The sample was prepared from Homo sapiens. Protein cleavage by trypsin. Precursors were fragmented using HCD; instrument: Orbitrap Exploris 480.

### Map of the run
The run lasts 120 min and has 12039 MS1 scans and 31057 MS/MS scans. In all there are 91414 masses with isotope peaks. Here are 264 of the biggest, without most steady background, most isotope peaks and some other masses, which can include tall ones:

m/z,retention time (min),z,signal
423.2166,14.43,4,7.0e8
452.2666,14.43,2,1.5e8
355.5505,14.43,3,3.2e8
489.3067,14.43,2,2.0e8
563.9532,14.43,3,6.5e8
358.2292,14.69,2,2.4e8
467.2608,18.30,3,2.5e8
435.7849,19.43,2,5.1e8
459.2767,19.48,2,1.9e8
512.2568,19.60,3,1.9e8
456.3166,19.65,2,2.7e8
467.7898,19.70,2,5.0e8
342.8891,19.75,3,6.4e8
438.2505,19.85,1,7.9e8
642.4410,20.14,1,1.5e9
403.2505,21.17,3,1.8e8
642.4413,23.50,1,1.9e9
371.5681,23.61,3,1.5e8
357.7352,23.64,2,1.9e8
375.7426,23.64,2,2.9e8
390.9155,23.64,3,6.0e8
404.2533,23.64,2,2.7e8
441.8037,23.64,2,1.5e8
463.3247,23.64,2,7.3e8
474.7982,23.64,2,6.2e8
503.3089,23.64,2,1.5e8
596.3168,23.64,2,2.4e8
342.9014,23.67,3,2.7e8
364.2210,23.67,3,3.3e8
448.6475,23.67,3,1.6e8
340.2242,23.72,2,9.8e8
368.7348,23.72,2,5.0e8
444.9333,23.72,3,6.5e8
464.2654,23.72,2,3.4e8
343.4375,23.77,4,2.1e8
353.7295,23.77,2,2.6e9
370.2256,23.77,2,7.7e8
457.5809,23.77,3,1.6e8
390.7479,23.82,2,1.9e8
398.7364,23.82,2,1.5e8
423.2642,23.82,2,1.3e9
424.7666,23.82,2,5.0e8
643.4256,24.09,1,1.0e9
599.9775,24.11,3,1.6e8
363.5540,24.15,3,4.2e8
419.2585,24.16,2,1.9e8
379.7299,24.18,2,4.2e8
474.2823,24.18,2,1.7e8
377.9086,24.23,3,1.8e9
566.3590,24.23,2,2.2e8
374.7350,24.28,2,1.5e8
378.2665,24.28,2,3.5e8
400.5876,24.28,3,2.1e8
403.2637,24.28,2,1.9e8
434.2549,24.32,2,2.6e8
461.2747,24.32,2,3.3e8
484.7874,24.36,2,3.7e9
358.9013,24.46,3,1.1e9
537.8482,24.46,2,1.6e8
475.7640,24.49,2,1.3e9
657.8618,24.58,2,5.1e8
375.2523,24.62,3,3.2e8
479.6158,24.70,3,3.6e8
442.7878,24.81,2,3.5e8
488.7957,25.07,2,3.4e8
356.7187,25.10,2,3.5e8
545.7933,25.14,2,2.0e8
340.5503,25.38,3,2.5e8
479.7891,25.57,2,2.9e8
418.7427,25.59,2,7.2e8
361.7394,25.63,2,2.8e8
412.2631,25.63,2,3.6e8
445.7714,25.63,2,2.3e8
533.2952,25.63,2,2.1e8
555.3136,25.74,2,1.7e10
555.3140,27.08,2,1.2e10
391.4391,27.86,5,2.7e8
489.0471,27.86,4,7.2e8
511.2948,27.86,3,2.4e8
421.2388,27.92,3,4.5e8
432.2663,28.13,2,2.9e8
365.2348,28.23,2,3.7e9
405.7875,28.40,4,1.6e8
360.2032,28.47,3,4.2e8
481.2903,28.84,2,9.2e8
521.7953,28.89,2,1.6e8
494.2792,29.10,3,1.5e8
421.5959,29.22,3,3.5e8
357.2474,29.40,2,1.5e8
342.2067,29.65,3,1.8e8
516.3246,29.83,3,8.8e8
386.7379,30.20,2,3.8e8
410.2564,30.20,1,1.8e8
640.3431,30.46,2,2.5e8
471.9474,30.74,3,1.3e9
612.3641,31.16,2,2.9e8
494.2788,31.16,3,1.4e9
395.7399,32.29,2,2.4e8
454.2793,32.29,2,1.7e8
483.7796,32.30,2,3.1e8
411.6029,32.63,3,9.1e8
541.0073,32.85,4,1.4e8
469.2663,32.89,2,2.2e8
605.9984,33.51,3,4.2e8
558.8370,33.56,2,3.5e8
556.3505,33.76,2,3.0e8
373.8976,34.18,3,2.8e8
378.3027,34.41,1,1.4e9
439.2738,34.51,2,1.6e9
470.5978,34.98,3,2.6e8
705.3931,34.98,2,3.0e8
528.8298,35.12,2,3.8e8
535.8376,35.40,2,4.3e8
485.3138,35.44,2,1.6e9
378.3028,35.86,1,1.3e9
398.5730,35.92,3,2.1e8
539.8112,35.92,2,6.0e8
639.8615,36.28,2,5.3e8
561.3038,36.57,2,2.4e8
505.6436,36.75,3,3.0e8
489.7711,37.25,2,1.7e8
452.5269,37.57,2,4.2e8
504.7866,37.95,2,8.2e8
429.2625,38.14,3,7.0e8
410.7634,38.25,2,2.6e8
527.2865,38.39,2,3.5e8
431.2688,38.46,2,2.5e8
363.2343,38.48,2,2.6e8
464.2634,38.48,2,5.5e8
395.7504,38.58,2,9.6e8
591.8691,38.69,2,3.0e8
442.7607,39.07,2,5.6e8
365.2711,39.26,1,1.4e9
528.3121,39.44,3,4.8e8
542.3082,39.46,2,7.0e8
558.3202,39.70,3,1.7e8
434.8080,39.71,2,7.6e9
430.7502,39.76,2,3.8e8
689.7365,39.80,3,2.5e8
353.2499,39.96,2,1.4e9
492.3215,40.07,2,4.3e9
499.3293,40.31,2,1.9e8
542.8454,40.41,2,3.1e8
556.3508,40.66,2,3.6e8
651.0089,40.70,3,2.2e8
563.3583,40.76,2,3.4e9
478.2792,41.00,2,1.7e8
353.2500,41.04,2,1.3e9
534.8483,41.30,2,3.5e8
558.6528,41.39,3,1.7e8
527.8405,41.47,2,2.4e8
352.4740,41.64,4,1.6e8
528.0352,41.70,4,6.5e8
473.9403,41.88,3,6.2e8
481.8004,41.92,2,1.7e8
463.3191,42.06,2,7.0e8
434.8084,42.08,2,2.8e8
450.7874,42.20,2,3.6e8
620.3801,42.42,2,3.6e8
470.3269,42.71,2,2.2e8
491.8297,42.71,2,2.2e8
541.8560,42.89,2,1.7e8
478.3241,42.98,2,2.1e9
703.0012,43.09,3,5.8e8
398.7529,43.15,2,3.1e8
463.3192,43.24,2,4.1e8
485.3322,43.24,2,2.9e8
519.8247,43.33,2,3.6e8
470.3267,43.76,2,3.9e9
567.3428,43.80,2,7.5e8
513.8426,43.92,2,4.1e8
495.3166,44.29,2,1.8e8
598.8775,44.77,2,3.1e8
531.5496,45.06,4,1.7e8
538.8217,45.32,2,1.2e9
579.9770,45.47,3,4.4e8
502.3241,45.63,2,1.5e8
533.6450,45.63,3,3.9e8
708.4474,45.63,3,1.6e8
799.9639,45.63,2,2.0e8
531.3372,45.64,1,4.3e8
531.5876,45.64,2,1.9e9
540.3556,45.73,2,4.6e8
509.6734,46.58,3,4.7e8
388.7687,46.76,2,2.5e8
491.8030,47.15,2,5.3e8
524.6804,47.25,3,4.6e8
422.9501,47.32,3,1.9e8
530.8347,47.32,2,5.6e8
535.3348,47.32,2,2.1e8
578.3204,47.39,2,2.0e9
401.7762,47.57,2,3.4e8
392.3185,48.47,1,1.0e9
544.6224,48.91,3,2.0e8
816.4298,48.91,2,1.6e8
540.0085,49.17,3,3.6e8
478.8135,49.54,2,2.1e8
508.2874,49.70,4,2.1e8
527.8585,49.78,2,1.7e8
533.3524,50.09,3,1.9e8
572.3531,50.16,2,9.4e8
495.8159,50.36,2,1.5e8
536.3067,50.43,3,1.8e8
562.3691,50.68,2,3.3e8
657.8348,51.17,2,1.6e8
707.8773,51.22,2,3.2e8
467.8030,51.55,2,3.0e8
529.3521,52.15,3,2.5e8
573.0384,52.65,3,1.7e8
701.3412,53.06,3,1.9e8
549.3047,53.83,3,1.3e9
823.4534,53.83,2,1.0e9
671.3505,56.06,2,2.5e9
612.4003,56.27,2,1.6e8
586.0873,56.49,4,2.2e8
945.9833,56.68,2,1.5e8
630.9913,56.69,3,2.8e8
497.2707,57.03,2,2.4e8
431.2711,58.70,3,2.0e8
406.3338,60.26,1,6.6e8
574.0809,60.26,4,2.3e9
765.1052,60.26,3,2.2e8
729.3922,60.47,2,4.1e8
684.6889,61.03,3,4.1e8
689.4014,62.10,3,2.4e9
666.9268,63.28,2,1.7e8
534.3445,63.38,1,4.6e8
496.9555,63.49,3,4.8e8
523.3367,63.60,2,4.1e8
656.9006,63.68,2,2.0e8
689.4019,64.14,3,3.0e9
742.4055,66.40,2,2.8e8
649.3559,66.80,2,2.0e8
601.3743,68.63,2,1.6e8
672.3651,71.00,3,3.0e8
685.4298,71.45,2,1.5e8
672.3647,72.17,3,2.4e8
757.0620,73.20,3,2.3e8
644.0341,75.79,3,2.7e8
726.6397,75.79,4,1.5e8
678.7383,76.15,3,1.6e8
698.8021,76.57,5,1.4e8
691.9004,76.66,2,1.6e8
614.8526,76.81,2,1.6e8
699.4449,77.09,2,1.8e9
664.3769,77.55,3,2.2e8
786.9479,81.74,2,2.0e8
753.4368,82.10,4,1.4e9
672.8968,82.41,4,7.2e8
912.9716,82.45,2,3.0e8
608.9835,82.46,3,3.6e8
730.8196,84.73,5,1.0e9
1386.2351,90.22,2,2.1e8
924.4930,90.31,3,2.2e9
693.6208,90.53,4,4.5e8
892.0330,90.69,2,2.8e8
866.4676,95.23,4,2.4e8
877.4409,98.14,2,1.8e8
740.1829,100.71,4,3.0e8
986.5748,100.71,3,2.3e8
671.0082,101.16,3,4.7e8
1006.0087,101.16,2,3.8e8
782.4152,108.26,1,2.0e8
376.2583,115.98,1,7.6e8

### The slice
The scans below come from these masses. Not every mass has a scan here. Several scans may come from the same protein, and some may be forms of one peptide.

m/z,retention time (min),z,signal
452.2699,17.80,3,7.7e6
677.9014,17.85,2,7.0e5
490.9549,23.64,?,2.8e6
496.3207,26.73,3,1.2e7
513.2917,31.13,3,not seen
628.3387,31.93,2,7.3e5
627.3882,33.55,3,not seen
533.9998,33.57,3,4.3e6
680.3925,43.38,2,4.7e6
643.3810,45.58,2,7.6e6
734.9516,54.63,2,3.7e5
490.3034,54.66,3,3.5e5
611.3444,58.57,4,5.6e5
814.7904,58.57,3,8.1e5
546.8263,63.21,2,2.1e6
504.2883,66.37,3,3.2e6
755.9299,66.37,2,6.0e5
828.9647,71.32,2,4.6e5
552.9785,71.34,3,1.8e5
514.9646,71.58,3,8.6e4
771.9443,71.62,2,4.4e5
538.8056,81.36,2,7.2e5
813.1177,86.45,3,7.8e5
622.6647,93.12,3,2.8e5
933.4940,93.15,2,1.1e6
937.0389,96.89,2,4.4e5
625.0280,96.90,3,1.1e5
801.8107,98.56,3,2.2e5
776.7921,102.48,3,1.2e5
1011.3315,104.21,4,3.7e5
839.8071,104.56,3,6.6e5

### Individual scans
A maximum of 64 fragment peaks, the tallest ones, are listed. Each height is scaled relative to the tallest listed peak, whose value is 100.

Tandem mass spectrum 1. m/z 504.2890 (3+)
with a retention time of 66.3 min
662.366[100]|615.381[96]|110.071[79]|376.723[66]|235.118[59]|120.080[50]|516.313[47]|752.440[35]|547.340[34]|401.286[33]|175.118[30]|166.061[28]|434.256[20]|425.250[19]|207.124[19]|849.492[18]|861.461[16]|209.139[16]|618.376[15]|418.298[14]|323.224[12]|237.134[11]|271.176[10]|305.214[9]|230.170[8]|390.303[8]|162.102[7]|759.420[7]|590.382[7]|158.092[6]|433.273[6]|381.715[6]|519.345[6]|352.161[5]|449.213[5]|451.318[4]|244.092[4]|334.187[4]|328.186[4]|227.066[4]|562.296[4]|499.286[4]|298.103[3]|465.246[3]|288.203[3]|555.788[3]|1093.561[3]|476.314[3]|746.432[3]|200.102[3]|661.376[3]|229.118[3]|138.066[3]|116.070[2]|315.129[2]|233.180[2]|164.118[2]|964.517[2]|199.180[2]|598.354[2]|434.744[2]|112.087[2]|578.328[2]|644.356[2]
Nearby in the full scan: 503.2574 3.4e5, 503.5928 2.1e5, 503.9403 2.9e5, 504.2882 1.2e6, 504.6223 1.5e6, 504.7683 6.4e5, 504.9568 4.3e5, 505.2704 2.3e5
Peak labels:
m/z 175.118: y1 +R
m/z 288.203: y2 +I
m/z 401.286: y3 +I
m/z 516.313: y4 +D
m/z 615.381: y5 +V
m/z 752.440: y6 +H
m/z 376.723: y6(2+)
m/z 849.492: y7 +P
m/z 425.250: y7(2+)
m/z 964.517: y8 +D
m/z 1093.561: y9 +E
m/z 418.298: b1 +[TMTpro]-L
m/z 547.340: b2 +E
m/z 662.366: b3 +D
m/z 759.420: b4 +P
m/z 555.788: b7(2+) +HVD
m/z 158.092: y1-NH3
m/z 271.176: y2-NH3
m/z 499.286: y4-NH3
m/z 598.354: y5-NH3
m/z 644.356: b3-H2O
m/z 390.303: a1
m/z 519.345: a2
m/z 207.124: int. PH-CO
m/z 209.139: int. HV-CO
m/z 229.118: int. DI
m/z 235.118: int. PH
m/z 237.134: int. HV
m/z 328.186: int. VDI
m/z 334.187: int. PHV
m/z 352.161: int. HVD
m/z 449.213: int. DPHV
m/z 465.246: int. HVDI
m/z 562.296: int. PHVDI
m/z 110.071: Imm-H
m/z 112.087: Imm-R-NH3
m/z 305.214: whole tag
Proposed sequence: [TMTpro]-LEDPHVDIIR
Estimated probability: 99%

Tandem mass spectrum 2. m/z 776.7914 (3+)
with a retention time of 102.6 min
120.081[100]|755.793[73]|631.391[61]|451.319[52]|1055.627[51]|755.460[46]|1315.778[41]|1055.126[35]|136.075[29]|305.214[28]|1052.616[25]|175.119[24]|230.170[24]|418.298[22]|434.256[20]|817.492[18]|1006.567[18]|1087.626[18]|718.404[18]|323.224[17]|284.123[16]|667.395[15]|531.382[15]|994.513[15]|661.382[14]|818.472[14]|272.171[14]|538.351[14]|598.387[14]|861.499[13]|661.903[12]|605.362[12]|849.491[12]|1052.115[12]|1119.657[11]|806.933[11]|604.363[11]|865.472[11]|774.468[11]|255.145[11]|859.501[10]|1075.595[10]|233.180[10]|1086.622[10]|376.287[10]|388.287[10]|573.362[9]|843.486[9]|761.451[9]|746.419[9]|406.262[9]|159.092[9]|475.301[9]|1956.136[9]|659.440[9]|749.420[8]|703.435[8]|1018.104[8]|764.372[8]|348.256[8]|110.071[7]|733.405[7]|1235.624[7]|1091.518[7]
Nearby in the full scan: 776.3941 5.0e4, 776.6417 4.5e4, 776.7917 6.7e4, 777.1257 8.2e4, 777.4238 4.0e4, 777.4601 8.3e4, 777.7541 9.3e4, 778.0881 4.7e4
Peak labels:
m/z 175.119: y1 +R
m/z 272.171: y2 +P
m/z 631.391: y5 +VFL
m/z 746.419: y6 +D
m/z 859.501: y7 +L
m/z 1006.567: y8 +F
m/z 1119.657: y9 +I
m/z 1315.778: y11 +PV
m/z 434.256: b1 +[TMTpro]-E
m/z 605.362: b5(2+)
m/z 661.903: b6(2+) +I
m/z 849.491: b9(2+) +FLD
m/z 255.145: y2-NH3
m/z 406.262: a1
m/z 755.460: precursor-CH4SO(3+)
m/z 120.081: Imm-F
m/z 305.214: whole tag
m/z 755.793: precursor-CH4SO(3+) 13C
Proposed sequence: [TMTpro]-EM[Oxidation]K[TMTpro]PVIFLDVFLPR
Estimated probability: 99%

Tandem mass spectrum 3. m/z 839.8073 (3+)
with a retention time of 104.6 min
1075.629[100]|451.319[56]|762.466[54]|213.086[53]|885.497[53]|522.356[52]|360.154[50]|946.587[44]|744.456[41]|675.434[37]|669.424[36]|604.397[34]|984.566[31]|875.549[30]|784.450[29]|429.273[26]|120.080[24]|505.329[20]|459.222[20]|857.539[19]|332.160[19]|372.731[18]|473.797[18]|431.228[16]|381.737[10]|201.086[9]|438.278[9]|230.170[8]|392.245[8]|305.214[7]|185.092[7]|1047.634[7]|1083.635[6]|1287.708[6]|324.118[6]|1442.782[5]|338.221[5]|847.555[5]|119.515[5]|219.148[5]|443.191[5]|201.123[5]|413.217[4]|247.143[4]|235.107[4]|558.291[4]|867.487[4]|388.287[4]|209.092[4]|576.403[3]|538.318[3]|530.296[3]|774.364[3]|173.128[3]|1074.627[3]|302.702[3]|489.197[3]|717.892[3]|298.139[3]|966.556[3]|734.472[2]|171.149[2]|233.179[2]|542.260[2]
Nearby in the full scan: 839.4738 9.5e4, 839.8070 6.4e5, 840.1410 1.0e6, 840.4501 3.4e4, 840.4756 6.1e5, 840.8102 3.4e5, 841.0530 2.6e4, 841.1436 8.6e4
Peak labels:
m/z 451.319: y1 +K[TMTpro]
m/z 522.356: y2 +A
m/z 669.424: y3 +F
m/z 784.450: y4 +D
m/z 885.497: y5 +T
m/z 984.566: y6 +V
m/z 1083.635: y7 +V
m/z 1442.782: y10 +PDF
m/z 392.245: b1 +[TMTpro]-S
m/z 505.329: b2 +L
m/z 604.397: b3 +V
m/z 675.434: b4 +A
m/z 762.466: b5 +S
m/z 875.549: b6 +L
m/z 946.587: b7 +A
m/z 1075.629: b8 +E
m/z 1287.708: b10 +PD
m/z 867.487: y5-H2O
m/z 966.556: y6-H2O
m/z 744.456: b5-H2O
m/z 857.539: b6-H2O
m/z 576.403: a3
m/z 734.472: a5
m/z 847.555: a6
m/z 1047.634: a8
m/z 173.128: int. SL-CO
m/z 185.092: int. PD-CO
m/z 201.086: int. AE
m/z 201.123: int. SL
m/z 213.086: int. PD
m/z 219.148: int. FV-CO
m/z 247.143: int. FV
m/z 298.139: int. AEP
m/z 360.154: int. PDF
m/z 459.222: int. PDFV
m/z 489.197: int. EPDF
m/z 558.291: int. PDFVV
m/z 120.080: Imm-F
m/z 305.214: whole tag
Proposed sequence: [TMTpro]-SLVASLAEPDFVVTDFAK[TMTpro]
Estimated probability: 99%

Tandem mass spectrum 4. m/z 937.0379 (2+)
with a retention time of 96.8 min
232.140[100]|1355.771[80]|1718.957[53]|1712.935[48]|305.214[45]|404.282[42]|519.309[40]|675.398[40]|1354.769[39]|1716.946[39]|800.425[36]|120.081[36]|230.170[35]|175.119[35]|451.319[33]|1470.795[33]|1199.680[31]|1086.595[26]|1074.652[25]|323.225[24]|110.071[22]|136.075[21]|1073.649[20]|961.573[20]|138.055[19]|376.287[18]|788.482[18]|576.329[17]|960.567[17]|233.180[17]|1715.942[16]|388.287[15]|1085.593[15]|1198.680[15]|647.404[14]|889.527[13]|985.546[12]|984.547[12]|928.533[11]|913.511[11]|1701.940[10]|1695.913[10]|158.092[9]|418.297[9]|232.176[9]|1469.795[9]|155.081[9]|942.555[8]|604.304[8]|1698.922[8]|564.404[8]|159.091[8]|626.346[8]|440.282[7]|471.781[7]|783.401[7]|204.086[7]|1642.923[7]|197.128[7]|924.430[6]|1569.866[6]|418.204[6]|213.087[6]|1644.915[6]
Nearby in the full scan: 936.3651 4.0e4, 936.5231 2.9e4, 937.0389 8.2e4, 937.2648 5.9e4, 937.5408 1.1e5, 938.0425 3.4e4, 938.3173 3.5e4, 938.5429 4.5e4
Peak labels:
m/z 175.119: y1 +R
m/z 232.140: y2 +G
m/z 418.204: y4 +AD
m/z 604.304: y6 +SV
m/z 800.425: y8 +PV
m/z 913.511: y9 +L
m/z 984.547: y10 +A
m/z 1085.593: y11 +T
m/z 1198.680: y12 +L
m/z 1354.769: y14 +GV
m/z 1469.795: y15 +N[Deamidated]
m/z 404.282: b1 +[TMTpro]-V
m/z 519.309: b2 +N[Deamidated]
m/z 576.329: b3 +G
m/z 675.398: b4 +V
m/z 788.482: b5 +L
m/z 889.527: b6 +T
m/z 960.567: b7 +A
m/z 1073.649: b8 +L
m/z 158.092: y1-NH3
m/z 783.401: y8-NH3
m/z 942.555: b7-H2O
m/z 376.287: a1
m/z 647.404: a4
m/z 928.533: precursor-NH3(2+)
m/z 197.128: int. PV
m/z 305.214: whole tag
m/z 961.573: b7 13C
m/z 985.546: y10 13C
m/z 1074.652: b8 13C
Proposed sequence: [TMTpro]-VN[Deamidated]GVLTALPVSVADGR
Estimated probability: 99%

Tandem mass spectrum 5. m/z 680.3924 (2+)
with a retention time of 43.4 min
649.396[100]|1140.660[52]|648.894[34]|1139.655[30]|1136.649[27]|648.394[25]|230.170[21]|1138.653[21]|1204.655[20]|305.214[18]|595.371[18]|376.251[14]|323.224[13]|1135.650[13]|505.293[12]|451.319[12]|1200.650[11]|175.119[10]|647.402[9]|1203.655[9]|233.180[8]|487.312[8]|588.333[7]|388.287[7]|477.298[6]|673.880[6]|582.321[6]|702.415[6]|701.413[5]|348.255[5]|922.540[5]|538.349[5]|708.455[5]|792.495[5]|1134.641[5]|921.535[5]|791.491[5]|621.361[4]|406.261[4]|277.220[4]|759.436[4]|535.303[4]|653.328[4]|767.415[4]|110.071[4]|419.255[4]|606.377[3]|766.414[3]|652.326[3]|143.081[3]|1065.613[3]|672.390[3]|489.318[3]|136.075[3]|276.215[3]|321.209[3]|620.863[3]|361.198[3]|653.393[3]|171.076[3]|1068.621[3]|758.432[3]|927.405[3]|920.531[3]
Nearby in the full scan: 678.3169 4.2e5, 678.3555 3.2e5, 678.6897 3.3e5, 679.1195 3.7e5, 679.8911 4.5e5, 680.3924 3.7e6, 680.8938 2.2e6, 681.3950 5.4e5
Peak labels:
m/z 451.319: y1 +K[TMTpro]
m/z 538.349: y2 +S
m/z 595.371: y3 +G
m/z 708.455: y4 +I
m/z 376.251: b1 +[TMTpro]-A
m/z 505.293: b2 +E
m/z 652.326: b3 +M[Oxidation]
m/z 791.491: y5-CH4SO
m/z 920.531: y6-CH4SO
m/z 588.333: b3-CH4SO
m/z 701.413: b4-CH4SO
m/z 758.432: b5-CH4SO
m/z 348.255: a1
m/z 477.298: a2
m/z 648.394: precursor-CH4SO(2+)
m/z 305.214: whole tag
m/z 648.894: precursor-CH4SO(2+) 13C
Proposed sequence: [TMTpro]-AEM[Oxidation]IGSK[TMTpro]
Estimated probability: 90%

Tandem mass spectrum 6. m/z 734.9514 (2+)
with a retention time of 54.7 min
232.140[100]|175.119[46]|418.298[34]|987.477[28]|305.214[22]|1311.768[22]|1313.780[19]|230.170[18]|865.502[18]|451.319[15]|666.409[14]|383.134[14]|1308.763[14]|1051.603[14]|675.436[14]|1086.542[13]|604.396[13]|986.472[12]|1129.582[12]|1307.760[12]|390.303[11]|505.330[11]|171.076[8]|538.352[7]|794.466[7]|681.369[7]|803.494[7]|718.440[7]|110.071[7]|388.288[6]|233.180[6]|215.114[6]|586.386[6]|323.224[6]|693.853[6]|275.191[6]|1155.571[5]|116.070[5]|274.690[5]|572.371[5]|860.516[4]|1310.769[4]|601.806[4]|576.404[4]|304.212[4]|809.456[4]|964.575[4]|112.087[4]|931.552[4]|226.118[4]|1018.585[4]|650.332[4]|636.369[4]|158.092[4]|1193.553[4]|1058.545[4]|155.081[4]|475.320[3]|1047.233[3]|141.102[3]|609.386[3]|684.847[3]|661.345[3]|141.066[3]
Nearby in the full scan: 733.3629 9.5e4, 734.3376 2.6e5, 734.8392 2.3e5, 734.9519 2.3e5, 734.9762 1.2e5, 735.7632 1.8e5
Peak labels:
m/z 451.319: y1 +K[TMTpro]
m/z 538.352: y2 +S
m/z 609.386: y3 +A
m/z 666.409: y4 +G
m/z 794.466: y5 +Q
m/z 865.502: y6 +A
m/z 964.575: y7 +V
m/z 1051.603: y8 +S
m/z 418.298: b1 +[TMTpro]-I
m/z 505.330: b2 +S
m/z 604.396: b3 +V
m/z 675.436: b4 +A
m/z 803.494: b5 +Q
m/z 860.516: b6 +G
m/z 931.552: b7 +A
m/z 1018.585: b8 +S
m/z 586.386: b3-H2O
m/z 390.303: a1
m/z 576.404: a3
m/z 305.214: whole tag
Proposed sequence: [TMTpro]-ISVAQGASK[TMTpro]
Estimated probability: 99%

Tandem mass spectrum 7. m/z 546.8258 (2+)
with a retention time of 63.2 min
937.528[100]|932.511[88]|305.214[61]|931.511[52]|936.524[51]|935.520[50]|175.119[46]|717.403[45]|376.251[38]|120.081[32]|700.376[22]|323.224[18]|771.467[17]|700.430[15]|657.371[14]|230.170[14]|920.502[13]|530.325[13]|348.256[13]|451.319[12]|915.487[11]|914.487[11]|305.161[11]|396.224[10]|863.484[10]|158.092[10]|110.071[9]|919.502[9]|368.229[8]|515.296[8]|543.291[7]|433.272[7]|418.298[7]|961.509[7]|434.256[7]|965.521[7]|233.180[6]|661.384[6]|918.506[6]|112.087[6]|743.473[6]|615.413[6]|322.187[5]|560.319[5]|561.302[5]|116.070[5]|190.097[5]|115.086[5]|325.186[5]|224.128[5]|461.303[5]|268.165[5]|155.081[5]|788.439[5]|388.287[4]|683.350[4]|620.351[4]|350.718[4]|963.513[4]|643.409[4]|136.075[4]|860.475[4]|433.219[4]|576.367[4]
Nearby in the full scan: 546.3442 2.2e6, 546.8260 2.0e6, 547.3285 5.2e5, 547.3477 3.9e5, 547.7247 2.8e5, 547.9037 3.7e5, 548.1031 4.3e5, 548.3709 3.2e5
Peak labels:
m/z 175.119: y1 +R
m/z 322.187: y2 +F
m/z 620.351: y6
m/z 717.403: y7 +P
m/z 376.251: b1 +[TMTpro]-A
m/z 530.325: b3 +PG
m/z 643.409: b4 +L
m/z 700.430: b5 +G
m/z 771.467: b6 +A
m/z 158.092: y1-NH3
m/z 305.161: y2-NH3
m/z 433.219: y4-NH3
m/z 700.376: y7-NH3
m/z 348.256: a1
m/z 615.413: a4
m/z 743.473: a6
m/z 268.165: int. PGL
m/z 325.186: int. PGLG
m/z 396.224: int. PGLGA
m/z 543.291: int. PGLGAF
m/z 112.087: Imm-R-NH3
m/z 120.081: Imm-F
m/z 305.214: whole tag
Proposed sequence: [TMTpro]-APGLGAFR
Estimated probability: 99%

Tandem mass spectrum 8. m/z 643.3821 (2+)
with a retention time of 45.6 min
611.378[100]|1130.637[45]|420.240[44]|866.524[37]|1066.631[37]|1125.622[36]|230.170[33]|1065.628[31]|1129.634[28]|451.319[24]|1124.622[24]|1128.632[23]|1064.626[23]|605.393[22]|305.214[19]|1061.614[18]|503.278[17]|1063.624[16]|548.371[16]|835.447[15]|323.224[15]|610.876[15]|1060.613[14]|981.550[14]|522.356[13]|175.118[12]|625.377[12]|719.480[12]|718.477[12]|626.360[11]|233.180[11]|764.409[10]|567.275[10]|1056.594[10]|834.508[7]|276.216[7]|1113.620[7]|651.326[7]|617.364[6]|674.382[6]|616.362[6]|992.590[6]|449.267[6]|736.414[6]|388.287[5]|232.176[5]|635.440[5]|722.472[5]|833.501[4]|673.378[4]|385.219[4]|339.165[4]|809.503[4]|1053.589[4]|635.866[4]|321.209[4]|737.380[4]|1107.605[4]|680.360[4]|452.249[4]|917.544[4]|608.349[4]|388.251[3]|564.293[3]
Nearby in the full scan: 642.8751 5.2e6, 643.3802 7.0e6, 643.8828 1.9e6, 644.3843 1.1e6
Peak labels:
m/z 451.319: y1 +K[TMTpro]
m/z 522.356: y2 +A
m/z 722.472: y4 +LS
m/z 809.503: y5 +S
m/z 866.524: y6 +G
m/z 420.240: b1 +[TMTpro]-D
m/z 564.293: b3 +GS
m/z 764.409: b5 +LS
m/z 835.447: b6 +A
m/z 449.267: a2
m/z 736.414: a5
m/z 305.214: whole tag
Proposed sequence: [TMTpro]-DGSLSAK[TMTpro]
Estimated probability: 65%
Could also be: [TMTpro]-DGSSLAK[TMTpro] 30%

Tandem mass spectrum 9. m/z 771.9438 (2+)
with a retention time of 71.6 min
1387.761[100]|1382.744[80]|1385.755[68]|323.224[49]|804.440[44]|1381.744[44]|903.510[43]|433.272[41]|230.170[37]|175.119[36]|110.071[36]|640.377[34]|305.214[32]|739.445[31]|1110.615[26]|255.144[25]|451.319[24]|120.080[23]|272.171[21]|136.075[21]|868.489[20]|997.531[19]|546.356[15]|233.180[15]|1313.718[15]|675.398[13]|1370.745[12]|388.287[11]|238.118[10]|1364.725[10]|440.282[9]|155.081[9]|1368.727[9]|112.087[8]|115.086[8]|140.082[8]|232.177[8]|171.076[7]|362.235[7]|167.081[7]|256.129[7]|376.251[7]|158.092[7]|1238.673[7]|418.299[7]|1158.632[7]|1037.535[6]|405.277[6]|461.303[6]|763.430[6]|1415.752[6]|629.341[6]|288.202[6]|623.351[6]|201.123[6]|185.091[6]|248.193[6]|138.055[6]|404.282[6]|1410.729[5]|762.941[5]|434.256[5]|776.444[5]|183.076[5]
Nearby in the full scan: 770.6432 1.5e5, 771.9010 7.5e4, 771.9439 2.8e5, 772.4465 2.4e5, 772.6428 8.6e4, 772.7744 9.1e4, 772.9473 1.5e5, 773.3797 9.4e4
Peak labels:
m/z 175.119: y1 +R
m/z 272.171: y2 +P
m/z 640.377: y6
m/z 739.445: y7 +V
m/z 868.489: y8 +E
m/z 997.531: y9 +E
m/z 1110.615: y10 +L
m/z 433.272: b1 +[TMTpro]-Q
m/z 546.356: b2 +L
m/z 675.398: b3 +E
m/z 804.440: b4 +E
m/z 903.510: b5 +V
m/z 1158.632: b8 +PSA
m/z 158.092: y1-NH3
m/z 255.144: y2-NH3
m/z 623.351: y6-NH3
m/z 405.277: a1
m/z 776.444: a4
m/z 762.941: precursor-H2O(2+)
m/z 763.430: precursor-NH3(2+)
m/z 238.118: int. PSA-H2O
m/z 256.129: int. PSA
m/z 112.087: Imm-R-NH3
m/z 305.214: whole tag
Proposed sequence: [TMTpro]-QLEEVPSALPR
Estimated probability: 99%

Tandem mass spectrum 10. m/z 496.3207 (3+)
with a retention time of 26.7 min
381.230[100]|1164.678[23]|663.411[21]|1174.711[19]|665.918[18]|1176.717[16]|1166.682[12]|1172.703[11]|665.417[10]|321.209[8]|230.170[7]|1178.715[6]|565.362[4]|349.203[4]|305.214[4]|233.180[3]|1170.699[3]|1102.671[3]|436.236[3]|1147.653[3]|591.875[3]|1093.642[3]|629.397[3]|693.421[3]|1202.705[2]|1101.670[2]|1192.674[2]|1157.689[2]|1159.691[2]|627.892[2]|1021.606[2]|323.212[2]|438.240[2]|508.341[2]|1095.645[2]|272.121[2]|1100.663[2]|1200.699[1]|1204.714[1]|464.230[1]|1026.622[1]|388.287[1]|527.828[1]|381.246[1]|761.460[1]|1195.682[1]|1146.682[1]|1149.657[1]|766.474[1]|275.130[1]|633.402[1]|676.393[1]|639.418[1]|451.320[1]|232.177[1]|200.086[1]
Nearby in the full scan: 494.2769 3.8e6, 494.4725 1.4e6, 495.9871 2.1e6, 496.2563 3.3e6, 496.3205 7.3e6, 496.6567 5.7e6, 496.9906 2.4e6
Peak labels:
m/z 451.320: y1 +K[TMTpro]
m/z 508.341: y2 +G
m/z 565.362: y3 +G
m/z 693.421: y5 +GA
m/z 676.393: y5-NH3
m/z 305.214: whole tag
Proposed sequence: [TMTpro]-K[TMTpro]GGAGGK[TMTpro]
Estimated probability: 90%

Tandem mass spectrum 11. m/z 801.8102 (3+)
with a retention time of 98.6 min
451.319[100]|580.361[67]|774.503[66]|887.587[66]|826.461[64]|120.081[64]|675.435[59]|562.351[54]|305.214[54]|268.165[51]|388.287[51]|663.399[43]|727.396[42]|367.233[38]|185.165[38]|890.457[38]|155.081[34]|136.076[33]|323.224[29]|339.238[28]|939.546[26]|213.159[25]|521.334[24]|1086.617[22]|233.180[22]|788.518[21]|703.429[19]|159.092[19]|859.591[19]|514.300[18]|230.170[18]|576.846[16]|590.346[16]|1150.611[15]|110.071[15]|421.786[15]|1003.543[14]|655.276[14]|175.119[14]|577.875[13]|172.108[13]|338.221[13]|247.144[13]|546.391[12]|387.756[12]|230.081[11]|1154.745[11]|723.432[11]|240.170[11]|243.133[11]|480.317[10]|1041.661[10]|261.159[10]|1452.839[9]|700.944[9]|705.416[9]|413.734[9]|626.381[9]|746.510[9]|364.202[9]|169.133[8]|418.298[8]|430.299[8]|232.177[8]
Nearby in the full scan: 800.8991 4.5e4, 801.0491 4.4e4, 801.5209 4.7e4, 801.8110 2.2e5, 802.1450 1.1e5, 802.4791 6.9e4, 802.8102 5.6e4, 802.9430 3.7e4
Peak labels:
m/z 451.319: y1 +K[TMTpro]
m/z 580.361: y2 +E
m/z 727.396: y3 +M[Oxidation]
m/z 364.202: y3(2+)
m/z 890.457: y4 +Y
m/z 1003.543: y5 +L
m/z 1150.611: y6 +F
m/z 213.159: b2 +VL
m/z 774.503: b4 +EK[TMTpro]
m/z 387.756: b4(2+)
m/z 887.587: b5 +L
m/z 1041.661: b7 +PG
m/z 521.334: b7(2+)
m/z 1154.745: b8 +L
m/z 577.875: b8(2+)
m/z 700.944: b10(2+) +VF
m/z 562.351: y2-H2O
m/z 663.399: y3-CH4SO
m/z 826.461: y4-CH4SO
m/z 939.546: y5-CH4SO
m/z 1086.617: y6-CH4SO
m/z 1452.839: y10-CH4SO
m/z 185.165: a2
m/z 746.510: a4
m/z 859.591: a5
m/z 155.081: int. PG
m/z 243.133: int. LE
m/z 247.144: int. VF
m/z 261.159: int. FL
m/z 268.165: int. LPG
m/z 367.233: int. PGLV
m/z 514.300: int. PGLVF
m/z 546.391: int. K[TMTpro]L
m/z 675.435: int. LEK[TMTpro]
m/z 788.518: int. LEK[TMTpro]L
m/z 120.081: Imm-F
m/z 136.076: Imm-Y
m/z 305.214: whole tag
Proposed sequence: VLEK[TMTpro]LPGLVFLYM[Oxidation]EK[TMTpro]
Estimated probability: 99%

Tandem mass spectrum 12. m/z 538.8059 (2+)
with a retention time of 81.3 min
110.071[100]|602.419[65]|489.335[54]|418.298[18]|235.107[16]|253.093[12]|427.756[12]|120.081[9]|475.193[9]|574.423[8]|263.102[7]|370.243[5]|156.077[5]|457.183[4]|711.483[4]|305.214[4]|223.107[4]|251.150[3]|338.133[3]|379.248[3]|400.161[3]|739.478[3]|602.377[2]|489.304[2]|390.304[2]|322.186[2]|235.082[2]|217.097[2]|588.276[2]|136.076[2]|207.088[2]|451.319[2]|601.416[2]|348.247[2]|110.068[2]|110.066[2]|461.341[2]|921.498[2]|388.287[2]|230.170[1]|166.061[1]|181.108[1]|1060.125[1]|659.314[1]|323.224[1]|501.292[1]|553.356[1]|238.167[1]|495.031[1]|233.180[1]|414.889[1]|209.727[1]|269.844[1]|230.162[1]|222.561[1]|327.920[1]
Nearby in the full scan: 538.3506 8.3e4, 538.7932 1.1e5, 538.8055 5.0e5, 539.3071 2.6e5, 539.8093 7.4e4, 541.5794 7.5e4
Peak labels:
m/z 223.107: y2 +FG
m/z 338.133: y3 +N[Deamidated]
m/z 475.193: y4 +H
m/z 588.276: y5 +L
m/z 659.314: y6 +A
m/z 418.298: b1 +[TMTpro]-L
m/z 489.335: b2 +A
m/z 602.419: b3 +L
m/z 739.478: b4 +H
m/z 370.243: b4(2+)
m/z 427.756: b5(2+) +N[Deamidated]
m/z 501.292: b6(2+) +F
m/z 457.183: y4-H2O
m/z 390.304: a1
m/z 461.341: a2
m/z 574.423: a3
m/z 711.483: a4
m/z 235.107: int. N[Deamidated]F-CO
m/z 251.150: int. LH
m/z 253.093: int. HN[Deamidated]
m/z 263.102: int. N[Deamidated]F
m/z 322.186: int. ALH
m/z 400.161: int. HN[Deamidated]F
m/z 110.071: Imm-H
m/z 120.081: Imm-F
m/z 305.214: whole tag
Proposed sequence: [TMTpro]-LALHN[Deamidated]FG
Estimated probability: 99%

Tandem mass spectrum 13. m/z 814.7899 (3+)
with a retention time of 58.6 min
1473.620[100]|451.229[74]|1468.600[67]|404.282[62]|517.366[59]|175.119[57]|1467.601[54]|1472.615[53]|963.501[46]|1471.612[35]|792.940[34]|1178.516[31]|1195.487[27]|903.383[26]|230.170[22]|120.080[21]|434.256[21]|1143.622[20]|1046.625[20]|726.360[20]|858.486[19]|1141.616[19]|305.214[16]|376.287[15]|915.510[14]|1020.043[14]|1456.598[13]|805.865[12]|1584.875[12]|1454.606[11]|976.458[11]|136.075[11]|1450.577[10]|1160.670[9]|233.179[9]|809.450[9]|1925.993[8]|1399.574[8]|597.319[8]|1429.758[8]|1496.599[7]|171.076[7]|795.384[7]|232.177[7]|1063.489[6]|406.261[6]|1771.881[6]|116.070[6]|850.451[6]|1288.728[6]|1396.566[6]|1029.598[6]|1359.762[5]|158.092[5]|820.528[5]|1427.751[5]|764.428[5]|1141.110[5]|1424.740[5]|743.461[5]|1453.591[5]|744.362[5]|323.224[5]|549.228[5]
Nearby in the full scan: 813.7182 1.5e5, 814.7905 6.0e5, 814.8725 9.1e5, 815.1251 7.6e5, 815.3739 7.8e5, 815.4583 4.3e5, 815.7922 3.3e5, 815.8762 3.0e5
Peak labels:
m/z 175.119: y1 +R
m/z 820.528: y4 +NVK[TMTpro]
m/z 1046.625: y6 +PE
m/z 1160.670: y7 +N
m/z 1288.728: y8 +Q
m/z 1359.762: y9 +A
m/z 764.428: y11(2+) +PA
m/z 1584.875: y12 +G
m/z 792.940: y12(2+)
m/z 850.451: y13(2+) +D
m/z 1925.993: y15 +PE
m/z 963.501: y15(2+)
m/z 1020.043: y16(2+) +I
m/z 404.282: b1 +[TMTpro]-V
m/z 517.366: b2 +I
m/z 743.461: b4 +PE
m/z 858.486: b5 +D
m/z 915.510: b6 +G
m/z 158.092: y1-NH3
m/z 1029.598: y6-NH3
m/z 376.287: a1
m/z 305.214: whole tag
Proposed sequence: [TMTpro]-VIPEDGPAAQNPENVK[TMTpro]R
Estimated probability: 99%

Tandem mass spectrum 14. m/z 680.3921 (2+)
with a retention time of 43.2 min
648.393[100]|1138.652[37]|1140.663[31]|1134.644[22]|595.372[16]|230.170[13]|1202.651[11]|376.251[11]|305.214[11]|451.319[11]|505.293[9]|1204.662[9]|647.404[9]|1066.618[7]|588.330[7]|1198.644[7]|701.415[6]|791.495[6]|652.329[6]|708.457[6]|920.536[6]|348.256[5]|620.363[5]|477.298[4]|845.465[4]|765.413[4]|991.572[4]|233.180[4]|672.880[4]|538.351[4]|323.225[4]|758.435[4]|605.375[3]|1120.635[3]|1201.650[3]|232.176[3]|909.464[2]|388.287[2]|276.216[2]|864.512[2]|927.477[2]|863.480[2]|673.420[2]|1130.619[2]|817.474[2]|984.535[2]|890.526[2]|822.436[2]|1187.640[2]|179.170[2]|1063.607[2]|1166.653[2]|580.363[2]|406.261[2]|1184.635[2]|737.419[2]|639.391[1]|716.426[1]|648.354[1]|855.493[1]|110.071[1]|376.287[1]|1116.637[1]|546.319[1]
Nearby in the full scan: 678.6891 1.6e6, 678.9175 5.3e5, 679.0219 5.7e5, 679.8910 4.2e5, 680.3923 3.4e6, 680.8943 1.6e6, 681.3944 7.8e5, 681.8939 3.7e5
Same precursor as scan 5 and at about the same time. Shared peaks include that scan's b1, b2, b3, y1, y2, y3 and y4.
Peak labels:
m/z 451.319: y1 +K[TMTpro]
m/z 538.351: y2 +S
m/z 595.372: y3 +G
m/z 708.457: y4 +I
m/z 855.493: y5 +M[Oxidation]
m/z 984.535: y6 +E
m/z 376.251: b1 +[TMTpro]-A
m/z 505.293: b2 +E
m/z 652.329: b3 +M[Oxidation]
m/z 765.413: b4 +I
m/z 822.436: b5 +G
m/z 909.464: b6 +S
m/z 791.495: y5-CH4SO
m/z 920.536: y6-CH4SO
m/z 588.330: b3-CH4SO
m/z 701.415: b4-CH4SO
m/z 758.435: b5-CH4SO
m/z 845.465: b6-CH4SO
m/z 348.256: a1
m/z 477.298: a2
m/z 737.419: a4
m/z 648.393: precursor-CH4SO(2+)
m/z 305.214: whole tag
Proposed sequence: [TMTpro]-AEM[Oxidation]IGSK[TMTpro]
Estimated probability: 99%

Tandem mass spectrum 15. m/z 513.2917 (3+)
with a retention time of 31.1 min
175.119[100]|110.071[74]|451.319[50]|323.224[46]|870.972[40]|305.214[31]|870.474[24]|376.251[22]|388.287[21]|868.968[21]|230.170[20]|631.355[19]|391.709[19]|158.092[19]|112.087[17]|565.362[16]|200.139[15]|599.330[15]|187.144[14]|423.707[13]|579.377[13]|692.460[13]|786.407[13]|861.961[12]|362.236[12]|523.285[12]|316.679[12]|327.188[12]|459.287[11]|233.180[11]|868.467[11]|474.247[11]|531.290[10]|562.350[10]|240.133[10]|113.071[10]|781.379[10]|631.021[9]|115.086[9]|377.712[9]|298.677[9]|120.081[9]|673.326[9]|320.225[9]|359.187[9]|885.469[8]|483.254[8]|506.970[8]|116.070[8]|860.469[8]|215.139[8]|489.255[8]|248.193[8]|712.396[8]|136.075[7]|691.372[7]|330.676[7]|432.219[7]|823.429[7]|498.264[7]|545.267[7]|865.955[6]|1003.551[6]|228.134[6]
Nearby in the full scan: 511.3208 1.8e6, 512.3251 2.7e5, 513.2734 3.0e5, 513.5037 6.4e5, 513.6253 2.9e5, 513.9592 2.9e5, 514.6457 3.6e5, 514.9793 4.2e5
Peak labels:
m/z 451.319: y1 +K[TMTpro]
m/z 579.377: y2 +Q
m/z 692.460: y3 +L
m/z 376.251: b1 +[TMTpro]-A
m/z 523.285: b2 +M[Oxidation]
m/z 330.676: b3(2+) +H
m/z 359.187: b4(2+) +G
m/z 423.707: b5(2+) +E
m/z 562.350: y2-NH3
m/z 459.287: b2-CH4SO
m/z 110.071: Imm-H
m/z 305.214: whole tag
Proposed sequence: [TMTpro]-AM[Oxidation]HGELQK[TMTpro]
Estimated probability: 99%

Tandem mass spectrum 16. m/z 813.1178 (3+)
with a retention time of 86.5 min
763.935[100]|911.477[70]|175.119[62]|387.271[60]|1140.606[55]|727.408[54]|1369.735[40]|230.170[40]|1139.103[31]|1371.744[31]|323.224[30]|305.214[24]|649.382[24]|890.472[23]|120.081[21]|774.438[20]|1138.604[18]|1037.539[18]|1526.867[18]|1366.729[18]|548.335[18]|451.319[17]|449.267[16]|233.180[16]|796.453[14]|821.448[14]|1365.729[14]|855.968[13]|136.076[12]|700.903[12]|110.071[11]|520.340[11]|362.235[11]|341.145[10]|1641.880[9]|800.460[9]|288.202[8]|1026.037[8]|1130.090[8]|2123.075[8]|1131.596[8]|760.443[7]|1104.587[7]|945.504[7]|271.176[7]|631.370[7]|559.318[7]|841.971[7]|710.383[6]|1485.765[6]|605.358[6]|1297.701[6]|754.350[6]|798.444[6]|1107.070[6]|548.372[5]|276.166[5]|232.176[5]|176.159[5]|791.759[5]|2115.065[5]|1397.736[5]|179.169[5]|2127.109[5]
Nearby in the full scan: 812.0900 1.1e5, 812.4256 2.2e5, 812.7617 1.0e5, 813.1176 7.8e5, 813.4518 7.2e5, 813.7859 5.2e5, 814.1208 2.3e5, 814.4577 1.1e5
Peak labels:
m/z 175.119: y1 +R
m/z 288.202: y2 +L
m/z 387.271: y3 +V
m/z 559.318: y5 +GD
m/z 727.408: y7 +PA
m/z 890.472: y8 +Y
m/z 1037.539: y9 +F
m/z 1526.867: y11 +GK[TMTpro]
m/z 763.935: y11(2+)
m/z 1641.880: y12 +N[Deamidated]
m/z 821.448: y12(2+)
m/z 945.504: y14(2+) +TF
m/z 362.235: b1 +[TMTpro]-G
m/z 449.267: b2 +S
m/z 548.335: b3 +V
m/z 649.382: b4 +T
m/z 796.453: b5 +F
m/z 911.477: b6 +N[Deamidated]
m/z 700.903: b8(2+) +GK[TMTpro]
m/z 774.438: b9(2+) +F
m/z 855.968: b10(2+) +Y
m/z 1026.037: b14(2+)
m/z 271.176: y2-NH3
m/z 710.383: y7-NH3
m/z 631.370: b4-H2O
m/z 520.340: a3
m/z 341.145: int. PAGD
m/z 605.358: int. N[Deamidated]GK[TMTpro]
m/z 800.460: int. GK[TMTpro]FY
m/z 120.081: Imm-F
m/z 136.076: Imm-Y
m/z 305.214: whole tag
Proposed sequence: [TMTpro]-GSVTFN[Deamidated]GK[TMTpro]FYPAGDVLR
Estimated probability: 99%

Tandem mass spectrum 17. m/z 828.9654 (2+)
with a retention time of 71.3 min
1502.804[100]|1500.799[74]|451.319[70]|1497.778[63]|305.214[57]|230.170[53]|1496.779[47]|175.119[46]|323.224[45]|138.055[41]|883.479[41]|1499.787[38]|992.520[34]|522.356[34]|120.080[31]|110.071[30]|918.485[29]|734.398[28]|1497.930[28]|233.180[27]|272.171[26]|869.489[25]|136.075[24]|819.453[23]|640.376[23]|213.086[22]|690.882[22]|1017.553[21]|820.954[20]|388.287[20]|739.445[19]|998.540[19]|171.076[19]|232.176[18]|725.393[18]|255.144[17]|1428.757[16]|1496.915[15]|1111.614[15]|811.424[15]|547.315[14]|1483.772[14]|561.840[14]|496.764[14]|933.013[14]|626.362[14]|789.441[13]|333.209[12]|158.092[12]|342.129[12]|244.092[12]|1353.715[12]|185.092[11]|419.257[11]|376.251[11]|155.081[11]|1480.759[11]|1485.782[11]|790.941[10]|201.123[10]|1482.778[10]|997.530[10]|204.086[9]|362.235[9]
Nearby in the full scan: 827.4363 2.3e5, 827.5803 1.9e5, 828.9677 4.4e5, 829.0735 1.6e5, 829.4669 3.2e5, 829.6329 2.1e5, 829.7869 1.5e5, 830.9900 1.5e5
Compared with scan 9, the neutral mass is about 114.04 Da heavier. Shared peaks include that scan's y1, y2, y6, y7 and y9. Shifted by that mass: scan 9's b1 to 547.315 (b2 here), b3 to 789.441 (b4 here), b4 to 918.485 (b5 here), b5 to 1017.553 (b6 here).
Peak labels:
m/z 175.119: y1 +R
m/z 272.171: y2 +P
m/z 640.376: y6
m/z 739.445: y7 +V
m/z 997.530: y9 +EE
m/z 419.257: b1 +[TMTpro]-N
m/z 547.315: b2 +Q
m/z 789.441: b4 +LE
m/z 918.485: b5 +E
m/z 1017.553: b6 +V
m/z 158.092: y1-NH3
m/z 255.144: y2-NH3
m/z 305.214: whole tag
Proposed sequence: [TMTpro]-NQLEEVPSALPR
Estimated probability: 99%

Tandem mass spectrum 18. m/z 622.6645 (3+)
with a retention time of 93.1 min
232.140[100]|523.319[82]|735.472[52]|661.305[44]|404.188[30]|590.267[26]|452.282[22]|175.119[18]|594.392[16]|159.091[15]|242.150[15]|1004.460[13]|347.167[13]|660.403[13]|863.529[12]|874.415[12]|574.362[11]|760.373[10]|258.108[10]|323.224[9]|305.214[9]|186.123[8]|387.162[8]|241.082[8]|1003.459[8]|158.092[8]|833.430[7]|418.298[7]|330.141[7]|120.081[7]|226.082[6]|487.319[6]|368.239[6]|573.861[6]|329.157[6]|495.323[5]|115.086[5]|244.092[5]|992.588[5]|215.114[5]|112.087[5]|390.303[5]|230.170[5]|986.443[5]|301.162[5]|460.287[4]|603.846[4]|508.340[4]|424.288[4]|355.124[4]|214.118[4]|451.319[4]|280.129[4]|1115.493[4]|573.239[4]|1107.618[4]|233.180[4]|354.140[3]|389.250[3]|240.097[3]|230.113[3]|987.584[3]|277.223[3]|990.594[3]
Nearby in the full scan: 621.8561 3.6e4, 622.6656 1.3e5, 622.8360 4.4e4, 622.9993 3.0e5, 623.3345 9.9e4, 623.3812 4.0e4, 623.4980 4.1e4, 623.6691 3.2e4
Peak labels:
m/z 175.119: y1 +R
m/z 232.140: y2 +G
m/z 347.167: y3 +N[Deamidated]
m/z 404.188: y4 +G
m/z 590.267: y5 +W
m/z 661.305: y6 +A
m/z 760.373: y7 +V
m/z 874.415: y8 +N
m/z 1003.459: y9 +E
m/z 452.282: b1 +[TMTpro]-F
m/z 523.319: b2 +A
m/z 735.472: b4 +VL
m/z 863.529: b5 +Q
m/z 158.092: y1-NH3
m/z 215.114: y2-NH3
m/z 329.157: y3-H2O
m/z 330.141: y3-NH3
m/z 387.162: y4-NH3
m/z 573.239: y5-NH3
m/z 424.288: a1
m/z 495.323: a2
m/z 594.392: a3
m/z 186.123: int. NV-CO
m/z 214.118: int. NV
m/z 226.082: int. EN-H2O
m/z 230.113: int. QE-CO
m/z 240.097: int. QE-H2O
m/z 242.150: int. LQ
m/z 244.092: int. EN
m/z 258.108: int. QE
m/z 112.087: Imm-R-NH3
m/z 120.081: Imm-F
m/z 159.091: Imm-W
m/z 305.214: whole tag
Proposed sequence: [TMTpro]-FAVLQENVAWGN[Deamidated]GR
Estimated probability: 99%

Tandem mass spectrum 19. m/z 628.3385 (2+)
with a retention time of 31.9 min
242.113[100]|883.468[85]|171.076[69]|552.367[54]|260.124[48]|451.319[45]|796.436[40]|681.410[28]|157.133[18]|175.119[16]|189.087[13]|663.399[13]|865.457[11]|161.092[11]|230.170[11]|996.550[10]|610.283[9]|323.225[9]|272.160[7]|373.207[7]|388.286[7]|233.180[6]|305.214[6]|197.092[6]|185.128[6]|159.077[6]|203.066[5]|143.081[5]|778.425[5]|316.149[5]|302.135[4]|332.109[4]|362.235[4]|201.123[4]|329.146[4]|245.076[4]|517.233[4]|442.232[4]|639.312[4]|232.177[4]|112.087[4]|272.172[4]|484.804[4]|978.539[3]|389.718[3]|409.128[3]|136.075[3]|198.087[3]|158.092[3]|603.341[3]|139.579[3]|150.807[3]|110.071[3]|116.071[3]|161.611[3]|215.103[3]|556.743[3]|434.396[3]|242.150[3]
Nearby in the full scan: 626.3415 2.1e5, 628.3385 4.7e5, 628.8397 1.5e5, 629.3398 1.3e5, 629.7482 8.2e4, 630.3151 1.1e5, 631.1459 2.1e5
Peak labels:
m/z 451.319: y1 +K[TMTpro]
m/z 552.367: y2 +T
m/z 681.410: y3 +E
m/z 796.436: y4 +D
m/z 883.468: y5 +S
m/z 996.550: y6 +L
m/z 189.087: b2 +TS
m/z 260.124: b3 +A
m/z 373.207: b4 +L
m/z 663.399: y3-H2O
m/z 778.425: y4-H2O
m/z 389.718: y4-H2O(2+)
m/z 865.457: y5-H2O
m/z 978.539: y6-H2O
m/z 171.076: b2-H2O
m/z 242.113: b3-H2O
m/z 161.092: a2
m/z 157.133: int. AL-CO
m/z 159.077: int. SA
m/z 185.128: int. AL
m/z 201.123: int. LS
m/z 203.066: int. SD
m/z 245.076: int. DE
m/z 272.160: int. SAL
m/z 316.149: int. LSD
m/z 332.109: int. SDE
m/z 305.214: whole tag
Proposed sequence: TSALSDETK[TMTpro]
Estimated probability: 99%

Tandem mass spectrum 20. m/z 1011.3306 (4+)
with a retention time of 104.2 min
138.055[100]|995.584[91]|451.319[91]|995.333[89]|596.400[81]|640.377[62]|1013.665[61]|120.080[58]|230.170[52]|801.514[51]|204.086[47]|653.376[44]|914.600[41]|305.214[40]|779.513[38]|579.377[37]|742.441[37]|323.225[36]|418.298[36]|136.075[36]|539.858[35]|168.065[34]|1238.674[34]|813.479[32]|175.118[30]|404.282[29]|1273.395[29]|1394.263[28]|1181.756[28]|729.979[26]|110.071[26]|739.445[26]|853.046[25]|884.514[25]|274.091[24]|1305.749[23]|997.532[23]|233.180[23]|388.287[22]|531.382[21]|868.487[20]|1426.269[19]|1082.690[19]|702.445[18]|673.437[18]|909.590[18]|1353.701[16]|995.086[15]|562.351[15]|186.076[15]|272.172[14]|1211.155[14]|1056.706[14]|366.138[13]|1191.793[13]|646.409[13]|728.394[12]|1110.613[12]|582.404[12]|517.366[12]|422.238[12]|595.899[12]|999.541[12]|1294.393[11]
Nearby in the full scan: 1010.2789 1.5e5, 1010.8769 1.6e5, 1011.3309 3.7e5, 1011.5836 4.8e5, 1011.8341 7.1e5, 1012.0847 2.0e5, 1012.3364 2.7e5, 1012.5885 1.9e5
Against scan 17, this peptide measures about 2385.38 Da heavier. Recurring here: that scan's y1, y2, y6, y7 and y9.
Peak labels:
m/z 175.118: y1 +R
m/z 272.172: y2 +P
m/z 640.377: y6
m/z 739.445: y7 +V
m/z 868.487: y8 +E
m/z 997.532: y9 +E
m/z 1110.613: y10 +L
m/z 1238.674: y11 +Q
m/z 1353.701: y12 +N[Deamidated]
m/z 1426.269: y22(2+)
m/z 404.282: b1 +[TMTpro]-V
m/z 517.366: b2 +L
m/z 646.409: b3 +E
m/z 539.858: b4(2+) +K[TMTpro]
m/z 1191.793: b5 +L
m/z 596.400: b5(2+)
m/z 673.437: b7(2+) +PG
m/z 729.979: b8(2+) +L
m/z 779.513: b9(2+) +V
m/z 853.046: b10(2+) +F
m/z 909.590: b11(2+) +L
m/z 1394.263: y22-CH4SO(2+)
m/z 995.333: precursor-CH4SO(4+)
m/z 120.080: Imm-F
m/z 136.075: Imm-Y
m/z 305.214: whole tag
m/z 995.584: precursor-CH4SO(4+) 13C
Proposed sequence: [TMTpro]-VLEK[TMTpro]LPGLVFLYM[Oxidation]EK[TMTpro]N[Deamidated]QLEEVPSALPR
Estimated probability: 95%

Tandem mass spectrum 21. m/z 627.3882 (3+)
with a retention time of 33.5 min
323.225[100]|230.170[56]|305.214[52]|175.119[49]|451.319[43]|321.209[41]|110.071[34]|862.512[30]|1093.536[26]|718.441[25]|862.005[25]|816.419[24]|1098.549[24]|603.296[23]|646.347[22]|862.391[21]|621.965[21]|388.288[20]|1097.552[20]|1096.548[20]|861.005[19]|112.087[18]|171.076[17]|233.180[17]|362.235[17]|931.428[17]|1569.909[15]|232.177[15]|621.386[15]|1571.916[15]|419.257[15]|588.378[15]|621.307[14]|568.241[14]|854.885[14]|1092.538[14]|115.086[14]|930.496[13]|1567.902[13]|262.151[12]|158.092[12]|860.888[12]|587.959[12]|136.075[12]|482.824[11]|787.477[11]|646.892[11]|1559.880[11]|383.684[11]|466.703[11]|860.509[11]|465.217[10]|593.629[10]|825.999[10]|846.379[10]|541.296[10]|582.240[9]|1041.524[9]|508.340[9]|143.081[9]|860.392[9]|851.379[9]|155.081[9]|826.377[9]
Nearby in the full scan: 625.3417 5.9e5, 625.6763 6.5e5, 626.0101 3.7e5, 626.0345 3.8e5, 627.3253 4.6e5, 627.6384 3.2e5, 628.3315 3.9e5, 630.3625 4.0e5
Peak labels:
m/z 451.319: y1 +K[TMTpro]
m/z 588.378: y2 +H
m/z 787.477: y4 +AQ
m/z 482.824: b3(2+) +[TMTpro]-K[TMTpro]NL
m/z 646.892: b6(2+) +EAQ
m/z 621.386: precursor-H2O(3+)
m/z 110.071: Imm-H
m/z 305.214: whole tag
Proposed sequence: [TMTpro]-K[TMTpro]NLEAQHK[TMTpro]
Estimated probability: 90%

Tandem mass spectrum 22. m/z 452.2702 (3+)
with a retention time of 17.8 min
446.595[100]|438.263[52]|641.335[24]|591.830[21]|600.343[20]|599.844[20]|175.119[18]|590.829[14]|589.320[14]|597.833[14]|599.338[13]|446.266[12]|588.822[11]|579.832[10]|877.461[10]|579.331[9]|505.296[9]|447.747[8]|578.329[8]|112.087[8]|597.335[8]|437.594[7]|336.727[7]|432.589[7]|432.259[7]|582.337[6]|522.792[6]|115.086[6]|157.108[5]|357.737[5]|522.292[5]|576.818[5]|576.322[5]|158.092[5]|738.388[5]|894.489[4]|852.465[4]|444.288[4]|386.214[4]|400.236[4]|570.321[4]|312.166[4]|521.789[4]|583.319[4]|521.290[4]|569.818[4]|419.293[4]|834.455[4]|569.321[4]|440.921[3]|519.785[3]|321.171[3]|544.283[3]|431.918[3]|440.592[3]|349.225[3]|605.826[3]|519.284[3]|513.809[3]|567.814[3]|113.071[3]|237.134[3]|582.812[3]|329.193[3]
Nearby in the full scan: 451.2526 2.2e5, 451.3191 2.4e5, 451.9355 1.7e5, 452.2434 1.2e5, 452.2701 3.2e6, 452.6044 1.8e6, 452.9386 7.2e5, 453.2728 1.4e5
Peak labels:
m/z 175.119: y1 +R
m/z 329.193: y3 +PG
m/z 386.214: y4 +G
m/z 544.283: y6 +GT
m/z 641.335: y7 +P
m/z 321.171: y7(2+)
m/z 894.489: y9 +PR
m/z 447.747: y9(2+)
m/z 357.737: b3(2+) +[TMTpro]-RPR
m/z 513.809: b7(2+)
m/z 157.108: y1-H2O
m/z 158.092: y1-NH3
m/z 312.166: y3-NH3
m/z 877.461: y9-NH3
m/z 349.225: b3-NH3(2+)
m/z 505.296: b7-NH3(2+)
m/z 582.337: b9-NH3(2+)
m/z 446.266: precursor-H2O(3+)
m/z 446.595: precursor-NH3(3+)
m/z 112.087: Imm-R-NH3
Proposed sequence: [TMTpro]-RPRPGTGPGR
Estimated probability: 99%

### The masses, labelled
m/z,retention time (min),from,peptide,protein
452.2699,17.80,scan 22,[TMTpro]-RPRPGTGPGR,PRELP
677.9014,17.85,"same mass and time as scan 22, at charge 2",[TMTpro]-RPRPGTGPGR,PRELP
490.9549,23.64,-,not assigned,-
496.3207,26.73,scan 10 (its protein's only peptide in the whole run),[TMTpro]-K[TMTpro]GGAGGK[TMTpro],PDCD4 (rests on one peptide)
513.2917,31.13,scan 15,[TMTpro]-AM[Oxidation]HGELQK[TMTpro],PRKDC
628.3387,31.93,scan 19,TSALSDETK[TMTpro],PRKDC
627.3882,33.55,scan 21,[TMTpro]-K[TMTpro]NLEAQHK[TMTpro],SEPTIN7
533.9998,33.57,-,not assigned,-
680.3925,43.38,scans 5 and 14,[TMTpro]-AEM[Oxidation]IGSK[TMTpro],FCGBP
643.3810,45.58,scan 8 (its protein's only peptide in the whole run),[TMTpro]-DGSLSAK[TMTpro] (uncertain),"PHRF1 (or a close relative), if the peptide is right (rests on one peptide)"
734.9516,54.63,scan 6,[TMTpro]-ISVAQGASK[TMTpro],FCGBP
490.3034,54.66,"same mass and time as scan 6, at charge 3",[TMTpro]-ISVAQGASK[TMTpro],FCGBP
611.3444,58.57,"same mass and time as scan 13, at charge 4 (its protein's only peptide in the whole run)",[TMTpro]-VIPEDGPAAQNPENVK[TMTpro]R,OGDH (rests on one peptide)
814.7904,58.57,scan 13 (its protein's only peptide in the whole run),[TMTpro]-VIPEDGPAAQNPENVK[TMTpro]R,OGDH (rests on one peptide)
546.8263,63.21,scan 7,[TMTpro]-APGLGAFR,PRKDC
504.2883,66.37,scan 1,[TMTpro]-LEDPHVDIIR,TMEM43
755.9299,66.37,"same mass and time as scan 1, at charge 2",[TMTpro]-LEDPHVDIIR,TMEM43
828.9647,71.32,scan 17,[TMTpro]-NQLEEVPSALPR,PRELP
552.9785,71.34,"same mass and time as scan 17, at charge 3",[TMTpro]-NQLEEVPSALPR,PRELP
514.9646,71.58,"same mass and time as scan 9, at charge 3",[TMTpro]-QLEEVPSALPR,PRELP
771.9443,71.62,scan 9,[TMTpro]-QLEEVPSALPR,PRELP
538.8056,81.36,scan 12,[TMTpro]-LALHN[Deamidated]FG,NUTF2
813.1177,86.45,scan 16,[TMTpro]-GSVTFN[Deamidated]GK[TMTpro]FYPAGDVLR,FCGBP
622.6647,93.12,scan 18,[TMTpro]-FAVLQENVAWGN[Deamidated]GR,FCGBP
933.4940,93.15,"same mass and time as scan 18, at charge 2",[TMTpro]-FAVLQENVAWGN[Deamidated]GR,FCGBP
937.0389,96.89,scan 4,[TMTpro]-VN[Deamidated]GVLTALPVSVADGR,FCGBP
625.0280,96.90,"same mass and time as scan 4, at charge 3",[TMTpro]-VN[Deamidated]GVLTALPVSVADGR,FCGBP
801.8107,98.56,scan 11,VLEK[TMTpro]LPGLVFLYM[Oxidation]EK[TMTpro],PRELP
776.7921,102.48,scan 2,[TMTpro]-EM[Oxidation]K[TMTpro]PVIFLDVFLPR,PRKDC
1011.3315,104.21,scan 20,[TMTpro]-VLEK[TMTpro]LPGLVFLYM[Oxidation]EK[TMTpro]N[Deamidated]QLEEVPSALPR,PRELP
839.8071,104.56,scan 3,[TMTpro]-SLVASLAEPDFVVTDFAK[TMTpro],UBA1

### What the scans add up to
- Scans 2, 7, 15 and 19: 4 peptides of DNA-dependent protein kinase catalytic subunit (PRKDC, P78527). These scans cover residues 802-810, 900-913, 3068-3075 and 3622-3629 of its 4128 residues.
- Scans 4, 5, 6, 14, 16 and 18: 5 peptides of IgGFc-binding protein (FCGBP, Q9Y6R7). These scans cover residues 96-102, 176-192, 1291-1304, 1756-1771 and 4174-4182 of its 5405 residues.
- Scans 9, 11, 17, 20 and 22: 5 peptides of Prolargin (PRELP, P51888). These scans cover residues 25-34 and 145-171 of its 382 residues.